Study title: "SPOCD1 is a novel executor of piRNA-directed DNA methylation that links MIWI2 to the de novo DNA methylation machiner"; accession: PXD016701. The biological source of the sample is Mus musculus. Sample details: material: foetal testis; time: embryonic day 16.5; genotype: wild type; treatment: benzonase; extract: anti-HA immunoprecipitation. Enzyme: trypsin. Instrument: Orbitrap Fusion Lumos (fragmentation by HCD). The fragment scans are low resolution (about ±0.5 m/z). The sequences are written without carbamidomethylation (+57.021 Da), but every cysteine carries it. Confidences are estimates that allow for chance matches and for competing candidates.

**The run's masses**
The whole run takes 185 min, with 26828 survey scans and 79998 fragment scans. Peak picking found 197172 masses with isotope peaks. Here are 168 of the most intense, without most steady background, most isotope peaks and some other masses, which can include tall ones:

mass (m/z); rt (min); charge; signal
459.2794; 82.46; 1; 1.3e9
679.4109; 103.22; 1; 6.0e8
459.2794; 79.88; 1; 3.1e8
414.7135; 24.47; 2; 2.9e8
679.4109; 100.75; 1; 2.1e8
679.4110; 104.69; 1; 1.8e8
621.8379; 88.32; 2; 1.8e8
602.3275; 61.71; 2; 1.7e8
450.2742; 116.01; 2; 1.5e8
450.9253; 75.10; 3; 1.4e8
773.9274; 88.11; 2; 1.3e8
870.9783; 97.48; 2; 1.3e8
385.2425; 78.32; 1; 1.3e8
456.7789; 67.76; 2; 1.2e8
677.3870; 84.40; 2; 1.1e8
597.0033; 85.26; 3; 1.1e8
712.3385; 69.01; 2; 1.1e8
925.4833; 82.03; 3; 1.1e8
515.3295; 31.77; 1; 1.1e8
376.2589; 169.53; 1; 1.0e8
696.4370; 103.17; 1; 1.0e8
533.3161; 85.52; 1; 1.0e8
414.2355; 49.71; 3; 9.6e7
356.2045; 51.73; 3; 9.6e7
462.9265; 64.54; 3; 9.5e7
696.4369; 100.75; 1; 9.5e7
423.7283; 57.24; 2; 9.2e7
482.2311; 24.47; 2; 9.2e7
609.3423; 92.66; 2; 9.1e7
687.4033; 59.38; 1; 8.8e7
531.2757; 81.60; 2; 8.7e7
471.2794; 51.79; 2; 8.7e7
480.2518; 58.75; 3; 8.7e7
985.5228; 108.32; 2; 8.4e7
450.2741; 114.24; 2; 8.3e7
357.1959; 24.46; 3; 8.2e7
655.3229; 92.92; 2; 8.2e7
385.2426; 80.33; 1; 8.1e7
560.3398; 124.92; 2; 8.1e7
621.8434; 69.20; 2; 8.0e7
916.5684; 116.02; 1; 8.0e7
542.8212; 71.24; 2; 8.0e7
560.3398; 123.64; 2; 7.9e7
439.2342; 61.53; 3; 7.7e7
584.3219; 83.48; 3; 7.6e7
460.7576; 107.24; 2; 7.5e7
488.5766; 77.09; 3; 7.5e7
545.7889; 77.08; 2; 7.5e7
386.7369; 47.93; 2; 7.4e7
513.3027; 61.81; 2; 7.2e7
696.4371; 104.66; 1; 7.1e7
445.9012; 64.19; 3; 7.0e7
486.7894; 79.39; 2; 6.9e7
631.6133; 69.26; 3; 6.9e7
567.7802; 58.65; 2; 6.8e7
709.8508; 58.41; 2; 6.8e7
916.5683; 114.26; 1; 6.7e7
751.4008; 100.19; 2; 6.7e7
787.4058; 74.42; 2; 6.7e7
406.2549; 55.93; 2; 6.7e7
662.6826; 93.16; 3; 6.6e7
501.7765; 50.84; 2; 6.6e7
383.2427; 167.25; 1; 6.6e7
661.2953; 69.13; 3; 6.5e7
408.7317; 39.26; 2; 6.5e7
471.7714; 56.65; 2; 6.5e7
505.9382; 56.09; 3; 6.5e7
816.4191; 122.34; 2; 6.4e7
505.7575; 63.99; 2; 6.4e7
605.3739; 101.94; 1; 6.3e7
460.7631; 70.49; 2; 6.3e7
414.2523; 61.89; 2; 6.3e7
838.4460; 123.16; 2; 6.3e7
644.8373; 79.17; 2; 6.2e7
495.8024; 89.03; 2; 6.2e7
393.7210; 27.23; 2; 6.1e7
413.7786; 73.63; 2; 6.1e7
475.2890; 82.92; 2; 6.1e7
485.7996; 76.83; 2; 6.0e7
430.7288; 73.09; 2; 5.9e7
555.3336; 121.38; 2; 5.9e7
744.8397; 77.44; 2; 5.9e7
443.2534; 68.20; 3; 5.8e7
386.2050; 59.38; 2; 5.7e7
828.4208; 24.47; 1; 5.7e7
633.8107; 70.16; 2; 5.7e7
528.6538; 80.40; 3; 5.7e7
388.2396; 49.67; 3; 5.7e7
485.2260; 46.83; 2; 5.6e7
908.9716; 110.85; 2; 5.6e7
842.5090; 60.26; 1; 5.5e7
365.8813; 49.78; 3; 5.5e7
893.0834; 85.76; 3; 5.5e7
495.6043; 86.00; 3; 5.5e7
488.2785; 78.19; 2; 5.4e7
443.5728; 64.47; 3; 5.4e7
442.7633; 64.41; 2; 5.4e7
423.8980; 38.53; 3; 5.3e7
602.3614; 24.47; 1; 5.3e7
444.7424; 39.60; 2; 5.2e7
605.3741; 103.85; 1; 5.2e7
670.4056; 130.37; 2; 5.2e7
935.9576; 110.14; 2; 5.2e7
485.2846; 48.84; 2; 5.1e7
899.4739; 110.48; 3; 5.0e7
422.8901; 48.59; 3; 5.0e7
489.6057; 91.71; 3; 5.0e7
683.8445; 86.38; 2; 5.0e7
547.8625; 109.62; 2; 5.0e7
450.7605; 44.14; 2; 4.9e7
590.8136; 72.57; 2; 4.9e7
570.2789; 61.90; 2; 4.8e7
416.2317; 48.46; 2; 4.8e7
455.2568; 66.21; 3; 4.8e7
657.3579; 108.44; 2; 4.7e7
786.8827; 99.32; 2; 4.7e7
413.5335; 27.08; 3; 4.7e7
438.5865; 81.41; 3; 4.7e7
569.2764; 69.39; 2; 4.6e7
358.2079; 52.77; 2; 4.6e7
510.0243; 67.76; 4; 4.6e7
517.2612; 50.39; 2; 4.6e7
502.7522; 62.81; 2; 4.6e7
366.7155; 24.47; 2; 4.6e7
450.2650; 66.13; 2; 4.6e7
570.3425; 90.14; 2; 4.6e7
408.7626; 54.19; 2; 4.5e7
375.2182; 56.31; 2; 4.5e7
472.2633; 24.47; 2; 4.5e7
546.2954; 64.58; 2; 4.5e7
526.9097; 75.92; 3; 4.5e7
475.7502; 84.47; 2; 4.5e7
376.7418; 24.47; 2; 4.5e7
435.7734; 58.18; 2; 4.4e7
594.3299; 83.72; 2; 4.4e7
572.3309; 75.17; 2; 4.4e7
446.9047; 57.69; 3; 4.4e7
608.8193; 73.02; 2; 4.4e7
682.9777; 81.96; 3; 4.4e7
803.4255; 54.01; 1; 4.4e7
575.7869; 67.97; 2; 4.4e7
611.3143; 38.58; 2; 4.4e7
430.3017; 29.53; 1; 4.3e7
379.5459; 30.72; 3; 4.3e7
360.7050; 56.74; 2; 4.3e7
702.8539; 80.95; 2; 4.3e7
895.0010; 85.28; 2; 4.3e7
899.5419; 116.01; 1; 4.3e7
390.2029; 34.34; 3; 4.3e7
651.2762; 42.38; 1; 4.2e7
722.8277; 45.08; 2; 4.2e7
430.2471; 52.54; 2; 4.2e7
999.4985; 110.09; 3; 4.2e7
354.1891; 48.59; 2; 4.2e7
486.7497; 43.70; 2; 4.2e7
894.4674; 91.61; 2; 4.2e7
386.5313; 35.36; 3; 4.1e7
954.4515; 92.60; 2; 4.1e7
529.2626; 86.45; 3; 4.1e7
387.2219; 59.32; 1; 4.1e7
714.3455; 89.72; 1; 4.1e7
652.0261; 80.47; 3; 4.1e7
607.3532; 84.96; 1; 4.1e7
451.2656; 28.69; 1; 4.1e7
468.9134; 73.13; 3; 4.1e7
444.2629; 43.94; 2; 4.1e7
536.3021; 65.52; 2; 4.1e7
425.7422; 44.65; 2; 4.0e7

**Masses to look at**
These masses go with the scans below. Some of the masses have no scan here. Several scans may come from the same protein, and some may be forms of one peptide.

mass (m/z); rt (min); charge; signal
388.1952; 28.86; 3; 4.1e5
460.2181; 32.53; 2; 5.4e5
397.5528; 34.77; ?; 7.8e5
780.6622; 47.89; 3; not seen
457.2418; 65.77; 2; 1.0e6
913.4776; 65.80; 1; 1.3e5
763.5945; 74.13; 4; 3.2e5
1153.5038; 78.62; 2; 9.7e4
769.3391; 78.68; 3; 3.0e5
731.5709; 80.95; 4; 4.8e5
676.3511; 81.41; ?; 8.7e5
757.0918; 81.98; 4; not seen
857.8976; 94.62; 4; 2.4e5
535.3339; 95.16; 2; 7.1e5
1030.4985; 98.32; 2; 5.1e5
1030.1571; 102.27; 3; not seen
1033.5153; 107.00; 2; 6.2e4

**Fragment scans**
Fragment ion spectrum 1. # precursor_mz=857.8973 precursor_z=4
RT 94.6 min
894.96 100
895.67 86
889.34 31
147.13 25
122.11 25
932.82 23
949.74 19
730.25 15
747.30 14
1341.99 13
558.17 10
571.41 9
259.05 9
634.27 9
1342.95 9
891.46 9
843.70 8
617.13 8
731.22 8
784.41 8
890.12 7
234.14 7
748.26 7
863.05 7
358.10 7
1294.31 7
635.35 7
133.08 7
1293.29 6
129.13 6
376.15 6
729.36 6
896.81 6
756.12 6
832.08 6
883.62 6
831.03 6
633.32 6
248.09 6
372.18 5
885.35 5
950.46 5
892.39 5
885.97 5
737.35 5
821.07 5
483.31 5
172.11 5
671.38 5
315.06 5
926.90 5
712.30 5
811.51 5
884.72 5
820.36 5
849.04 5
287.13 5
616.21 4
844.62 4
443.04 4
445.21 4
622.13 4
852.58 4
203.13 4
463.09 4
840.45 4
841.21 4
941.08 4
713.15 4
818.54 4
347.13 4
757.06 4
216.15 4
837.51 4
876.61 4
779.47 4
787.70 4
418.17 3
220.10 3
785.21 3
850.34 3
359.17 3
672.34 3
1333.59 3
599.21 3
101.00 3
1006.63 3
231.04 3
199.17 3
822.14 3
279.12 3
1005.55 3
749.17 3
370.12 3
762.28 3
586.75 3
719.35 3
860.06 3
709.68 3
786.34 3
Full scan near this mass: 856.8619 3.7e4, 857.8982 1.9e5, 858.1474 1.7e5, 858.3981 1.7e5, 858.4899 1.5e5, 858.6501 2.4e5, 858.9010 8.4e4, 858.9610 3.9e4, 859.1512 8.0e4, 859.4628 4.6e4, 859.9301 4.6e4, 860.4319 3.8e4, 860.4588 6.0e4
Potential peptides: {"CSQSGNLPGCQDNLEEELQKHIEESQALSK": 0.99}
Assignments:
y1-H2O+ 129.13
a1+ 133.08
y1+ 147.13
y2-H2O+ 216.15
a2+ 220.10
y2+ 234.14
b2+ 248.09
b3-H2O+ 358.10
b3+ 376.15
b4-H2O+ 445.21
b4+ 463.09
y10++ 571.41
y6+ 633.32
b6+ 634.27
b7-NH3+ 730.25
b7-NH3+ 13C 731.22
b7+ 747.30
b7+ 13C 748.26
y21+++ 843.70
y8+ 891.46
y8+ 13C 892.39
y23+++ 894.96
b16++ 895.67
b24+++ or y24+++ 932.82
y16++ 949.74
y22++ 1293.29
y23++ 1341.99

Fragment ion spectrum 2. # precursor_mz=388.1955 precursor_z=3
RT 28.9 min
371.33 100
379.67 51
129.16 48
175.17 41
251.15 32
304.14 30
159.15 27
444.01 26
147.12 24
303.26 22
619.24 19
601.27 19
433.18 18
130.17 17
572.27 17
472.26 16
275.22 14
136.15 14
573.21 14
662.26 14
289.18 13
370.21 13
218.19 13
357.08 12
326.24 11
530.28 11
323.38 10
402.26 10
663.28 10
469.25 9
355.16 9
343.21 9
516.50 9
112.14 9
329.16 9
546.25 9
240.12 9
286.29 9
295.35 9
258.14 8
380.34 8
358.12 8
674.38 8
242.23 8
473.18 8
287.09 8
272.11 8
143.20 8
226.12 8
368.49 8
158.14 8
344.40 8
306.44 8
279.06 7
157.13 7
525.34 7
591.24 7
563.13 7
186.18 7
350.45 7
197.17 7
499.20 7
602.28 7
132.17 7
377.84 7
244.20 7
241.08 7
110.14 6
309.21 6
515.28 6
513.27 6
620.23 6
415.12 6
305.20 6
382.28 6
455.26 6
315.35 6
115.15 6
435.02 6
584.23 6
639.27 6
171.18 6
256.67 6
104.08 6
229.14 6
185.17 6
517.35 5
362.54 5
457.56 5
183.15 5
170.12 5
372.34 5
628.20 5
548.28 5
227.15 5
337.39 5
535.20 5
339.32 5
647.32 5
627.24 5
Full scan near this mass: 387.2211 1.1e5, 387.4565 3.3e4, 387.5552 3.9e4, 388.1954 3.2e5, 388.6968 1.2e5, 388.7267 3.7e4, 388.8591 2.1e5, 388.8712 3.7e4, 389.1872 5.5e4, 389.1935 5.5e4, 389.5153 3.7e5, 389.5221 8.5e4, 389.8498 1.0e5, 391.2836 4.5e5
Potential peptides: {"RWEEKEER isolated at M+1": 0.80, "[-17.0265]-QFEKGGKEEK": 0.15}
Assignments under the best match:
a1+ 129.16
W immonium 159.15
y1+ 175.17
y2+ 304.14
b2+ 343.21
y3+ 433.18
b3+ 472.26
b4+ 601.27
b4+ 13C 602.28

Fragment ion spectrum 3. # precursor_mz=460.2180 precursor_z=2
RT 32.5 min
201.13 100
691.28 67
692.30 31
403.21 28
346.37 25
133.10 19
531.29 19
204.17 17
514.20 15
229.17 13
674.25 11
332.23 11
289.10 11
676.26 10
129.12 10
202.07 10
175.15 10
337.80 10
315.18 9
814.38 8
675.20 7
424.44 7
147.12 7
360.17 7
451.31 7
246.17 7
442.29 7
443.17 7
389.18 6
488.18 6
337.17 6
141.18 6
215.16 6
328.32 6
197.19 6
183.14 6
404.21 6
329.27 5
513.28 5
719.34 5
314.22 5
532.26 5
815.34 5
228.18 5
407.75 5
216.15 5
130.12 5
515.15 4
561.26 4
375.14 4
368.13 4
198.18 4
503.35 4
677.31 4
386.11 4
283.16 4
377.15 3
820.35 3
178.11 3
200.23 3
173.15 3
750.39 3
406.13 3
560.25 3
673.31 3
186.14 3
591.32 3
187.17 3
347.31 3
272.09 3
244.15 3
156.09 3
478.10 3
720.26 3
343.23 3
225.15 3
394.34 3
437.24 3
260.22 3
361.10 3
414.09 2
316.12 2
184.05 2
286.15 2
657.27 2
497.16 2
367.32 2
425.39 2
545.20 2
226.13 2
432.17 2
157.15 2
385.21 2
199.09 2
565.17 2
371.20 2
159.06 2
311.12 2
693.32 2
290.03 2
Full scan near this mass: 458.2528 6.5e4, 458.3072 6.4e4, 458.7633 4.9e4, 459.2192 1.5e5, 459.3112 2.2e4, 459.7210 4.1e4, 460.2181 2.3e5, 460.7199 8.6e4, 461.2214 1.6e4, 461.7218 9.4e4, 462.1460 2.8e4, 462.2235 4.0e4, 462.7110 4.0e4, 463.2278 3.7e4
Potential peptides: {"DLCQAQGK": 0.99}
Assignments:
y1-H2O+ 129.12
y1+ 147.12
y2-H2O+ 186.14
a2+ 201.13
y2+ 204.17
b2+ 229.17
y3-H2O+ 314.22
y3-NH3+ 315.18
y3+ 332.23
y6++ 346.37
b3-H2O+ 371.20
b3+ 389.18
y4+ 403.21
y4+ 13C 404.21
y5-NH3+ 514.20
y5-NH3+ 13C 515.15
y5+ 531.29
y5+ 13C 532.26
y6-NH3+ 674.25
y6+ 691.28
y6+ 13C 692.30

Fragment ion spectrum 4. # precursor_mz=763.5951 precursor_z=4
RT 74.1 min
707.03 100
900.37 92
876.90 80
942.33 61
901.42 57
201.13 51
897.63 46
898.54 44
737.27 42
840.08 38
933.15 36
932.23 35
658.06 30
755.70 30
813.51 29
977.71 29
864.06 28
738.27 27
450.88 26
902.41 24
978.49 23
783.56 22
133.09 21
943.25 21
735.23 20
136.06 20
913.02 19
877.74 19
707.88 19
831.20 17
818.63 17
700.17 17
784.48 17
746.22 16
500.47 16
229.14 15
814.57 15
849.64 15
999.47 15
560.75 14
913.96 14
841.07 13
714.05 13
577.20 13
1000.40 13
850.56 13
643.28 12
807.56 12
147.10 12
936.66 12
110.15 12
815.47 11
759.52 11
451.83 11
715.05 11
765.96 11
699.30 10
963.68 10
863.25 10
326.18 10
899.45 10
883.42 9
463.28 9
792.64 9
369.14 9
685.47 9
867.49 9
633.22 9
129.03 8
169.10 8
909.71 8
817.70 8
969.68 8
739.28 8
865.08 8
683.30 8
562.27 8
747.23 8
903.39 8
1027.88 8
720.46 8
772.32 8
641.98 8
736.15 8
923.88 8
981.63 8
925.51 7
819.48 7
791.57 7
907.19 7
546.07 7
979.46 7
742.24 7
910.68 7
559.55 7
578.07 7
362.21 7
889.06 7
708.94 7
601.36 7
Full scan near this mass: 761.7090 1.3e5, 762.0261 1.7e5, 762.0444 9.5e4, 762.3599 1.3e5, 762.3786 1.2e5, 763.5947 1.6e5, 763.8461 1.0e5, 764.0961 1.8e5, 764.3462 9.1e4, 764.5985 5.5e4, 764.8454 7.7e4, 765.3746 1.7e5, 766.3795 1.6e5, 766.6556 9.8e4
Potential peptides: {"DLPVHACSYCGIHDPACVVYCNTSKK": 0.99}
Assignments:
H immonium 110.15
Y immonium 136.06
y1+ 147.10
a2+ 201.13
b2+ 229.14
b3+ 326.18
y3+ 362.21
y7++ 450.88
y4+ 463.28
y8++ 500.47
b5+ 562.27
y5+ 577.20
b6+ 633.22
y12++ 714.05
y6+ 737.27
b14++ 813.51
y14++ 840.08
y7-NH3+ 883.42
b16++ or b23+++ 897.63
y7+ 900.37
y7+ 13C 901.42
b17++ 977.71
y8-H2O+ 981.63
y8+ 999.47

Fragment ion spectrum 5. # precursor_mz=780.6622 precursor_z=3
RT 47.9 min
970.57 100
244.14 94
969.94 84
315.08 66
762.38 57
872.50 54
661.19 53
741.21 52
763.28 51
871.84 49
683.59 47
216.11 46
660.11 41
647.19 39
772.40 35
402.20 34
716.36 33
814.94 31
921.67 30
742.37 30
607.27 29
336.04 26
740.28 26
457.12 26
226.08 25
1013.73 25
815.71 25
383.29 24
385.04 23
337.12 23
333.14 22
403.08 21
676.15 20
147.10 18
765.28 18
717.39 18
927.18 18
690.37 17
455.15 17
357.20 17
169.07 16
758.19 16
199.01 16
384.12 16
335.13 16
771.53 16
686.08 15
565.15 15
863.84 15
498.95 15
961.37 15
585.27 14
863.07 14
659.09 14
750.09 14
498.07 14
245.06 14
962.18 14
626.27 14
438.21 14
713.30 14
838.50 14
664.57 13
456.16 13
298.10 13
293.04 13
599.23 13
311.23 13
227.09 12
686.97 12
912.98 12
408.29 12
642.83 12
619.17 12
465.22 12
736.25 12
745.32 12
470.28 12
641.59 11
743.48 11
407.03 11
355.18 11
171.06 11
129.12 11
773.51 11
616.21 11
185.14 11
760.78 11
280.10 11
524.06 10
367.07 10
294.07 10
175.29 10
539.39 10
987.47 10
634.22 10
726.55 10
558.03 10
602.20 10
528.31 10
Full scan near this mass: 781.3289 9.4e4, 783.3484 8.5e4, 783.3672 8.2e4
Potential peptides: {"NEASPVNSGISHCCNSSYSNR": 0.99}
Assignments:
y1+ 175.29
a2+ 216.11
b2-H2O+ 226.08
b2+ 244.14
b3+ 315.08
b4+ 402.20
y4+ 539.39
y5+ 626.27
y10++ 642.83
y17+++ 647.19
y6+ 713.30
y13++ 771.53
y15++ 871.84
y16++ 921.67
y17++ 969.94
y8+ 987.47
y18++ 1013.73

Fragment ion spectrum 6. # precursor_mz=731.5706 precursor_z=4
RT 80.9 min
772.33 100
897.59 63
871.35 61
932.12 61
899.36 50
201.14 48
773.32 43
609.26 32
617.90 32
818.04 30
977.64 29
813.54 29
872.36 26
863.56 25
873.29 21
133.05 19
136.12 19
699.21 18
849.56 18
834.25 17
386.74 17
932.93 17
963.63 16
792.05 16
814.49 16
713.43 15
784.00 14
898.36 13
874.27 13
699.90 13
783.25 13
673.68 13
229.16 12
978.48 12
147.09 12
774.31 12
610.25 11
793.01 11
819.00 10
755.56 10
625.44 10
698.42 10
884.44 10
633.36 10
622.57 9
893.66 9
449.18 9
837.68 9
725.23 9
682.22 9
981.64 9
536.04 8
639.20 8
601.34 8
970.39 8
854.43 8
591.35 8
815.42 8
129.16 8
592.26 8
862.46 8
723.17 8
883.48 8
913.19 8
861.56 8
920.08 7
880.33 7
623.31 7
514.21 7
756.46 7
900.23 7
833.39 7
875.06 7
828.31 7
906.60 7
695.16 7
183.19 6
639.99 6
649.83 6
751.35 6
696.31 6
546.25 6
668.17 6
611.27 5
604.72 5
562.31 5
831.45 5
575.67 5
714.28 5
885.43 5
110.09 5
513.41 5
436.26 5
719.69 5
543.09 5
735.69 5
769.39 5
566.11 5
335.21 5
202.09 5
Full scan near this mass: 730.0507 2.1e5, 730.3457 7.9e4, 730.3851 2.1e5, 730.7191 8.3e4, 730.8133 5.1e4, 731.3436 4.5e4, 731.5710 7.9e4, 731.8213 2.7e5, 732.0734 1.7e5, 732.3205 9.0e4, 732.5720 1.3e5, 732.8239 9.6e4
Compared with scan 4, the neutral mass is about 128.10 Da lighter. Shared peaks include that scan's b2+, b5+, b6+, b14++, b17++ and y1+. Shifted by that mass, divided by the ion's charge: that scan's y4+ to 335.21 (y3+ here), y5+ to 449.18 (y4+ here), y6+ to 609.26 (y5+ here), y7+ to 772.33 (y6+ here), y7++ to 386.74 (y6++ here).
Potential peptides: {"DLPVHACSYCGIHDPACVVYCNTSK": 0.99}
Assignments:
H immonium 110.09
y1-H2O+ 129.16
Y immonium 136.12
y1+ 147.09
a2+ 201.14
b2+ 229.16
y3+ 335.21
y6++ 386.74
y4+ 449.18
b5+ 562.31
y5-H2O+ 591.35
y10++ 601.34
y5+ 609.26
y5+ 13C 610.25
b6+ 633.36
y17+++ 682.22
y6+ 772.33
y6+ 13C 773.32
b14++ 813.54
y7+ 871.35
y7+ 13C 872.36
b8+ 880.33
b16++ or b23+++ 897.59
y23+++ 899.36
y16-H2O++ 932.12
y8+ 970.39
b17++ 977.64

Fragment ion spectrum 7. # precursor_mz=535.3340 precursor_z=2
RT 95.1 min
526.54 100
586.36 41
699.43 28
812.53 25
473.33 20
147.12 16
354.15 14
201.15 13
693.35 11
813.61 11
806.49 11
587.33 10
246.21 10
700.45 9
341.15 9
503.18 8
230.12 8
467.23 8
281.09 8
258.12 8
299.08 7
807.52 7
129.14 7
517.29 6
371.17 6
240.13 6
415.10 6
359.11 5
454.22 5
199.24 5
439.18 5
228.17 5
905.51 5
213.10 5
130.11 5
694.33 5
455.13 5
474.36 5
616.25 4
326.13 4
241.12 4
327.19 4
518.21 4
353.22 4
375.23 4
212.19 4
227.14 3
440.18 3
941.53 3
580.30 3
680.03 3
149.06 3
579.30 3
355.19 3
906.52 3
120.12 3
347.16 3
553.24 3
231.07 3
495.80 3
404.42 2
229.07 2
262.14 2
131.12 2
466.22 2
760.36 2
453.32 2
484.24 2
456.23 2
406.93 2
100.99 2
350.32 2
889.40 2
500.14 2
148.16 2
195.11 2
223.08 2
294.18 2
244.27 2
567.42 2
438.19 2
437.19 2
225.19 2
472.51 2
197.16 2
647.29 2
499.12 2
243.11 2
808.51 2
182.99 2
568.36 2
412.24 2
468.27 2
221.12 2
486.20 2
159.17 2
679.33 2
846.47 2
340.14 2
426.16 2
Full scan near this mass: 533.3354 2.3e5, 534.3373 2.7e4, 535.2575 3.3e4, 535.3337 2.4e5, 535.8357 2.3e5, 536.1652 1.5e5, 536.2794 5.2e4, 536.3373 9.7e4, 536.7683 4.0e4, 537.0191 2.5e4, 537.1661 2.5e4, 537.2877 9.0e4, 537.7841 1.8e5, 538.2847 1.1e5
Potential peptides: {"QELLINLVK": 0.99}
Assignments:
a1+ 100.99
y1-H2O+ 129.14
y1+ 147.12
y2-H2O+ 228.17
a2+ 230.12
b2-H2O+ 240.13
y2+ 246.21
b2+ 258.12
y3-H2O+ 341.15
b3-H2O+ 353.22
b3-NH3+ 354.15
b3-NH3+ 13C 355.19
b3+ 371.17
b4-H2O+ 466.22
b4-NH3+ 467.23
b4-NH3+ 13C 468.27
y4+ 473.33
y4+ 13C 474.36
b4+ 484.24
parent-H2O++ 526.54
b5-H2O+ 579.30
b5-NH3+ 580.30
y5+ 586.36
y5+ 13C 587.33
b6-H2O+ 693.35
y6+ 699.43
y6+ 13C 700.45
b7-H2O+ 806.49
y7+ 812.53
y7+ 13C 813.61
b8-H2O+ 905.51
y8+ 941.53

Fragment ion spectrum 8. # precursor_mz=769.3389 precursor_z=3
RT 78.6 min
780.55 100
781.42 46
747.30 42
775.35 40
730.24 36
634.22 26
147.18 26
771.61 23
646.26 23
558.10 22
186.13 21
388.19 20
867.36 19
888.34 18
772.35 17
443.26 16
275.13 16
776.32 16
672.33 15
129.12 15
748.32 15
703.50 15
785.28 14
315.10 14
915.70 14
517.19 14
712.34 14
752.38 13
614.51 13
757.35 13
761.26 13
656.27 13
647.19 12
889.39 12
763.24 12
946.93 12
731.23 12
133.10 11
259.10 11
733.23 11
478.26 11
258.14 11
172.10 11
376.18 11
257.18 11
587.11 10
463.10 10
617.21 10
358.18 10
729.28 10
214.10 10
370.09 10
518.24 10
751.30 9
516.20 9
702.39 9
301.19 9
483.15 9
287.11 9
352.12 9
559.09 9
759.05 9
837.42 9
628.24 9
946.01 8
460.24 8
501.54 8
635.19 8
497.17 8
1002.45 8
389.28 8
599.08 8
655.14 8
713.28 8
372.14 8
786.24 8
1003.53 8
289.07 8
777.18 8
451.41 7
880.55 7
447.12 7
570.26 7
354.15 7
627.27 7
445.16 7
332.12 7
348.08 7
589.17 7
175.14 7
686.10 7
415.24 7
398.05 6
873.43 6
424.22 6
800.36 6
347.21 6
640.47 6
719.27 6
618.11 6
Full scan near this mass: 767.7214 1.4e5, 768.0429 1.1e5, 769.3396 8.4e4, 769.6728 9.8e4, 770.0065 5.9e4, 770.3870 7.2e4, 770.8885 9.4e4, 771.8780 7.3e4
Relative to scan 1, this peptide measures about 1122.57 Da lighter. Recurring here: scan 1's b3+, b4+, b6+, b7+ and y1+. Moved by the same mass, divided by the ion's charge: that scan's y23++ to 780.55 (y13++ here).
Potential peptides: {"CSQSGNLPGCQDNLEEELQK": 0.99}
Assignments:
y1-H2O+ 129.12
y1+ 147.18
y2-NH3+ 258.14
y2+ 275.13
a3+ 348.08
b3+ 376.18
y3+ 388.19
b4+ 463.10
y4+ 517.19
b6-NH3+ 617.21
b6+ 634.22
b6+ 13C 635.19
y5+ 646.26
y5+ 13C 647.19
y11++ 703.50
a7+ 719.27
b7-H2O+ 729.28
b7-NH3+ 730.24
b7-NH3+ 13C 731.23
b7+ 747.30
b7+ 13C 748.32
y6-H2O+ or b14-H2O++ 757.35
y6+ 775.35
y6+ 13C 776.32
y13++ 780.55
y7+ 888.34
y7+ 13C 889.39
y8+ 1002.45

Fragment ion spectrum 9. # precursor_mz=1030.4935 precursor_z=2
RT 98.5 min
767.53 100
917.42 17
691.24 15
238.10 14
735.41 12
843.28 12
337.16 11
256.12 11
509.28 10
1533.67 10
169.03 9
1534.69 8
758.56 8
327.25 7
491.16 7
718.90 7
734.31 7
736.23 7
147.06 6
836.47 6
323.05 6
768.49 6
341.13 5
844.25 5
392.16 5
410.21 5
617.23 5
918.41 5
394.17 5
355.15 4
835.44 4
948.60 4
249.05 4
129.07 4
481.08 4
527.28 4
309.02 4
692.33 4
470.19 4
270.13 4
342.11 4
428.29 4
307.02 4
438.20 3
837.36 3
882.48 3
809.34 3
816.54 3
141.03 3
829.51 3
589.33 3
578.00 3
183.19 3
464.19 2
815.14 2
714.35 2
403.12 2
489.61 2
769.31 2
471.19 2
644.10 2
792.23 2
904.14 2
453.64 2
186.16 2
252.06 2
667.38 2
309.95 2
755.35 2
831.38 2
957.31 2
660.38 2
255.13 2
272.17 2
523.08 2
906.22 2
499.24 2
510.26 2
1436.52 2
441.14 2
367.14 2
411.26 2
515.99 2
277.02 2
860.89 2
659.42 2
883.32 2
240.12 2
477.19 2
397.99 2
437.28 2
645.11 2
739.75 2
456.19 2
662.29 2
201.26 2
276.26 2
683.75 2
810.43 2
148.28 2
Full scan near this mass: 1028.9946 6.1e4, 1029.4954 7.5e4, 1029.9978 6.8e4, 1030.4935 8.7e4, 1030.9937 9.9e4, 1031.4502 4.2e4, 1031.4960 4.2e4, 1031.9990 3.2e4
Potential peptides: {"TAPASVPPFQFPEPAESCK": 0.99}
Assignments:
y1-H2O+ 129.07
y1+ 147.06
b3-H2O+ 252.06
b3+ 270.13
y2+ 307.02
b4-H2O+ 323.05
b4+ 341.13
y3+ 394.17
b5-H2O+ 410.21
b5+ 428.29
a6+ 499.24
b6-H2O+ 509.28
b6-H2O+ 13C 510.26
y4+ 523.08
b6+ 527.28
y6+ 691.24
y6+ 13C 692.33
y12++ 718.90
y13++ 767.53
y8+ 917.42
y8+ 13C 918.41
y12+ 1436.52
y13+ 1533.67
y13+ 13C 1534.69

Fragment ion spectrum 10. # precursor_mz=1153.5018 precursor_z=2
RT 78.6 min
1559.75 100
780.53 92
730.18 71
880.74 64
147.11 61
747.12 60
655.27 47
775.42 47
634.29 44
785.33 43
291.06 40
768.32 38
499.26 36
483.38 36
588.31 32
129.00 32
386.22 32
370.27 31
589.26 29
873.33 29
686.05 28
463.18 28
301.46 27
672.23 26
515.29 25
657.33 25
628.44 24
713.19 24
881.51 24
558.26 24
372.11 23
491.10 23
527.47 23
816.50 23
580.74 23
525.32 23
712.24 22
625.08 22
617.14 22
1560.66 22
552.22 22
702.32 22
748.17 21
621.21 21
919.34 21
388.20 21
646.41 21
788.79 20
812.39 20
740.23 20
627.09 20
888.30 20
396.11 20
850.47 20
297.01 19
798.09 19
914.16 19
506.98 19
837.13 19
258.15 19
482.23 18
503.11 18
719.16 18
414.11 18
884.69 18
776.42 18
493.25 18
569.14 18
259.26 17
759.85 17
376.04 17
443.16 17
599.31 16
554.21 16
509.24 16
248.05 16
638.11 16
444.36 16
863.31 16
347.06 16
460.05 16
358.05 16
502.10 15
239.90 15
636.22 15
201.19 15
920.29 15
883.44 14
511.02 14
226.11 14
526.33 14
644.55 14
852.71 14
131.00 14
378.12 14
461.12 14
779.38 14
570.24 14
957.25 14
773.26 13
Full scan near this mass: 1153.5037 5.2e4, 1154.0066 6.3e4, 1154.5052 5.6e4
Same neutral mass as scan 8, at another charge and at about the same time. Shared peaks include scan 8's b3+, b4+, b6+, y1+, y3+, y5+, y6+ and y13++.
Potential peptides: {"CSQSGNLPGCQDNLEEELQK": 0.99}
Assignments:
y1+ 147.11
b2+ 248.05
y2-NH3+ 258.15
b3-H2O+ 358.05
y3-H2O+ 370.27
b3+ 376.04
y3+ 388.20
b4+ 463.18
b5-H2O+ 502.10
b5-NH3+ 503.11
b6-NH3+ 617.14
b6+ 634.29
y5+ 646.41
y6+ 775.42
y6+ 13C 776.42
y13++ 780.53
y14++ 837.13
a9+ 873.33
b9-H2O+ 883.44
y13+ 1559.75
y13+ 13C 1560.66

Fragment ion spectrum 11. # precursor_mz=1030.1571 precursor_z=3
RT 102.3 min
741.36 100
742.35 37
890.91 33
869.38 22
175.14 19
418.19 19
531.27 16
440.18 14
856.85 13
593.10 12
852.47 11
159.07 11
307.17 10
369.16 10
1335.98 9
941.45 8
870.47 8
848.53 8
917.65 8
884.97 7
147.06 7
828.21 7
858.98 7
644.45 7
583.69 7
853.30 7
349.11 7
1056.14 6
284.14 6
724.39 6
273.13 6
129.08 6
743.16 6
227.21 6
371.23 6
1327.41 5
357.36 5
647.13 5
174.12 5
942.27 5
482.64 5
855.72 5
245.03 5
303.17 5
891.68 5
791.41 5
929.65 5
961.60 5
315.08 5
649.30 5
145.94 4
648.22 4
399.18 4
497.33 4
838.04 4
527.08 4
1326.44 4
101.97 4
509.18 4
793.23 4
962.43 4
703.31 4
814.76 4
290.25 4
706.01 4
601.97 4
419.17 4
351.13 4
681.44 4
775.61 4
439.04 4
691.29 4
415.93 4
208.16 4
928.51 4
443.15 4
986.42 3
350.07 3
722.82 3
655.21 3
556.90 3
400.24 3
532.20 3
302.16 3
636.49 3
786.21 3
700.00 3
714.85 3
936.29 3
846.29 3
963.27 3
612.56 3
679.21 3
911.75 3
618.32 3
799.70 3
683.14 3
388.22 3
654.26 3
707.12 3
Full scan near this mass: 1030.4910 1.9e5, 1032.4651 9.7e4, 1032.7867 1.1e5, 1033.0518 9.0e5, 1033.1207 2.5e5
Potential peptides: {"QPCASQSSLKDINWDSSQWQPLIQDR isolated at M+1": 0.85, "none of these": 0.15}
Assignments:
W immonium 159.07
y1+ 175.14
y2+ 290.25
b3-NH3+ 369.16
y3+ 418.19
y3+ 13C 419.17
b4-NH3+ 440.18
y4+ 531.27
y4+ 13C 532.20
y5+ 644.45
b6-H2O+ 654.26
b6-NH3+ 655.21
y6-NH3+ 724.39
y6+ 741.36
y6+ 13C 742.35
b8+ 846.29
y7-NH3+ 852.47
y7-NH3+ 13C 853.30
b15-H2O++ 856.85
y7+ 869.38
y7+ 13C 870.47
b9-H2O+ 941.45
b9-H2O+ 13C 942.27
b23++ 1335.98

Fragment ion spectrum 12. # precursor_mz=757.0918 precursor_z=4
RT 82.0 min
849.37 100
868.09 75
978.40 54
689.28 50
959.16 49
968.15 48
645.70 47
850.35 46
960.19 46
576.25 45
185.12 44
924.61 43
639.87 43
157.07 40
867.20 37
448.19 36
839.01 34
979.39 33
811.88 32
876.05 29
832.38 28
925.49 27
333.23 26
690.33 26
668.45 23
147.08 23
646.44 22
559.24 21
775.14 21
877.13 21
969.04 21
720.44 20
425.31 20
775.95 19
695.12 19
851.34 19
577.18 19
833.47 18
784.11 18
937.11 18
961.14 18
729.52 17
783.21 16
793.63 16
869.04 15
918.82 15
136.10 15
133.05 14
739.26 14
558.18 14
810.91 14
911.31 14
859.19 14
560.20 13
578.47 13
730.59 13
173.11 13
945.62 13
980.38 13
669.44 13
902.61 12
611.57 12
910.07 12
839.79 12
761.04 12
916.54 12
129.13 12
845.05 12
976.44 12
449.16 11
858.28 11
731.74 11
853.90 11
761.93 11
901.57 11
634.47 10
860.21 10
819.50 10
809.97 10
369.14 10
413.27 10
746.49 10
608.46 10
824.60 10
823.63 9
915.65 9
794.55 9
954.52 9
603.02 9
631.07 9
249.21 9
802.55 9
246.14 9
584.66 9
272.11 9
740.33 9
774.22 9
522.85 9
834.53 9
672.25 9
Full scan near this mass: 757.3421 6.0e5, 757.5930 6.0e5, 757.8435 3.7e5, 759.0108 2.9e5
Potential peptides: {"LALDVAHIHEECCQGNSLECLQDGEK": 0.99}
Assignments:
y1-H2O+ 129.13
y1+ 147.08
a2+ 157.07
b2+ 185.12
y3+ 333.23
b4+ 413.27
y4+ 448.19
y4+ 13C 449.16
y5-NH3+ 559.24
y5+ 576.25
y5+ 13C 577.18
b17+++ 645.70
y6+ 689.28
y6+ 13C 690.33
b7+ 720.44
y13++ 739.26
b13++ 775.14
y14++ 819.50
y7-NH3+ 832.38
b14++ or y21+++ 839.01
y7+ 849.37
y7+ 13C 850.35
b15++ 867.20
b16++ 924.61
b17++ 968.15
y8+ 978.40
y8+ 13C 979.39

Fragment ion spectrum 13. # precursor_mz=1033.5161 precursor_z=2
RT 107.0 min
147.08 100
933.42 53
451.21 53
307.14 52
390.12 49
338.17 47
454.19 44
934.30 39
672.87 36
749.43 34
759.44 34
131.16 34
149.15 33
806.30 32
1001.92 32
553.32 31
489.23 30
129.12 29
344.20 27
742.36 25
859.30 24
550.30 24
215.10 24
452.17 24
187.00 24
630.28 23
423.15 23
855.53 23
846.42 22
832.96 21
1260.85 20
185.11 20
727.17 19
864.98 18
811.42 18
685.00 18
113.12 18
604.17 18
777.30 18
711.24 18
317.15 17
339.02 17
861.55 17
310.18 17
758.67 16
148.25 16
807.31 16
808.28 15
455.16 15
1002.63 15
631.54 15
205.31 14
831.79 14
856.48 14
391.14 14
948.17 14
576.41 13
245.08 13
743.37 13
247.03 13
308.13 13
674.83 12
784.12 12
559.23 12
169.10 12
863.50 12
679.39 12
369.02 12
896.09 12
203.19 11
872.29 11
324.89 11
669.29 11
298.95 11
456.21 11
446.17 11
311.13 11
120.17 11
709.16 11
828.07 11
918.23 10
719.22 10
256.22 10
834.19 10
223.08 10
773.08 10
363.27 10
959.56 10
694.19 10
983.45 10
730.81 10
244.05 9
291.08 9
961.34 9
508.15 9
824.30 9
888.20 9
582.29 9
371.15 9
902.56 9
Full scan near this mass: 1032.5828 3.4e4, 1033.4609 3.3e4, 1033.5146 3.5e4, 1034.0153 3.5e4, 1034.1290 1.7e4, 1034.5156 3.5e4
Potential peptides: {"[-17.0265]-QLILVGDHCQLGPVVM[+15.9949]CK": 0.99}
Assignments:
y1+ 147.08
y2+ 307.14
a3+ 310.18
b3+ 338.17
b4+ 451.21
y3+ 454.19
y3+ 13C 455.16
b5+ 550.30
y4+ 553.32
y11++ 672.87
y6+ 749.43
y7+ 806.30
y7+ 13C 807.31
b8+ 859.30
y15++ 864.98

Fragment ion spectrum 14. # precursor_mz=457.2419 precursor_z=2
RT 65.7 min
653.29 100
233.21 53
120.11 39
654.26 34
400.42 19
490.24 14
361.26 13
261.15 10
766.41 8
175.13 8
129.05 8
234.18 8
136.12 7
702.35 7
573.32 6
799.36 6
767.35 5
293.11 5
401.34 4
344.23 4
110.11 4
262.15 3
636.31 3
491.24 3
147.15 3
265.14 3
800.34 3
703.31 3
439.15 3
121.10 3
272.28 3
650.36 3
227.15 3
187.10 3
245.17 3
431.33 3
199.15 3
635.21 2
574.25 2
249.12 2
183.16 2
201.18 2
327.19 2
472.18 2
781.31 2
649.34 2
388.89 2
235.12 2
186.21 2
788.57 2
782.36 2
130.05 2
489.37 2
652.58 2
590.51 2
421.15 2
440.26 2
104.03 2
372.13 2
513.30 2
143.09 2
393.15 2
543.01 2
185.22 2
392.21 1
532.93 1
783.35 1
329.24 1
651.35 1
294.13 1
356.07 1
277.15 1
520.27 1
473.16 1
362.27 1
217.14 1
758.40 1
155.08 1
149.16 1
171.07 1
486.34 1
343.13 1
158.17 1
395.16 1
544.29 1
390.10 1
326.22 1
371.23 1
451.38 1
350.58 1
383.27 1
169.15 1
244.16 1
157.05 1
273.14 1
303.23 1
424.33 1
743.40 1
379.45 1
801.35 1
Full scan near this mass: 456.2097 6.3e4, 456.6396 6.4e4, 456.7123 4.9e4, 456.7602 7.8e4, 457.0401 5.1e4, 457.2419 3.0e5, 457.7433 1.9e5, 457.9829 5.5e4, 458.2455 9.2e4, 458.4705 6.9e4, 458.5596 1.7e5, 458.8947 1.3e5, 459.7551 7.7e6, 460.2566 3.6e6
Potential peptides: {"FIYEVSR": 0.99}
Assignments:
Y immonium 136.12
y1+ 175.13
a2+ 233.21
y2-NH3+ 245.17
b2+ 261.15
y2+ 262.15
y5++ 327.19
y3-NH3+ 344.23
y3+ 361.26
y3+ 13C 362.27
y4-H2O+ 472.18
y4+ 490.24
y4+ 13C 491.24
y5-NH3+ 636.31
y5+ 653.29
y5+ 13C 654.26
y6+ 766.41
y6+ 13C 767.35

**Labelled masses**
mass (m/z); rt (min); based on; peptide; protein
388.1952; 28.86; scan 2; RWEEKEER isolated at M+1 (uncertain); -
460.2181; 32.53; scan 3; DLCQAQGK; Afp
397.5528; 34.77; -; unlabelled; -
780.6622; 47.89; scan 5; NEASPVNSGISHCCNSSYSNR; Afp
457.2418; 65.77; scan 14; FIYEVSR; Afp
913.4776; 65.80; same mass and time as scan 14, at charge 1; FIYEVSR; Afp
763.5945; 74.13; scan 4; DLPVHACSYCGIHDPACVVYCNTSKK; Upf1
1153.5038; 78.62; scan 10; CSQSGNLPGCQDNLEEELQK; Afp
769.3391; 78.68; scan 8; CSQSGNLPGCQDNLEEELQK; Afp
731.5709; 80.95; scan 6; DLPVHACSYCGIHDPACVVYCNTSK; Upf1
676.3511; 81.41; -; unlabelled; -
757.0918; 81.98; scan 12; LALDVAHIHEECCQGNSLECLQDGEK; Afp
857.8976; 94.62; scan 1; CSQSGNLPGCQDNLEEELQKHIEESQALSK; Afp
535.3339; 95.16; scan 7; QELLINLVK; Afp
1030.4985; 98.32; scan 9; TAPASVPPFQFPEPAESCK; Afp
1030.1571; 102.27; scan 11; QPCASQSSLKDINWDSSQWQPLIQDR isolated at M+1; Upf1
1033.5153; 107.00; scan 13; [-17.0265]-QLILVGDHCQLGPVVM[+15.9949]CK; Upf1

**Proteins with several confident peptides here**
- Scans 1, 3, 5, 7, 8, 9, 10, 12 and 14: 8 peptides of Alpha-fetoprotein (Afp, P02772). These scans cover residues 127-145, 158-164, 254-279, 380-409, 484-504, 532-539 and 546-554 of its 605 residues.
- Scans 4, 6, 11 and 13: 4 peptides of Regulator of nonsense transcripts 1 (Upf1, Q9EPU0). These scans cover residues 112-137, 206-231 and 662-679 of its 1124 residues.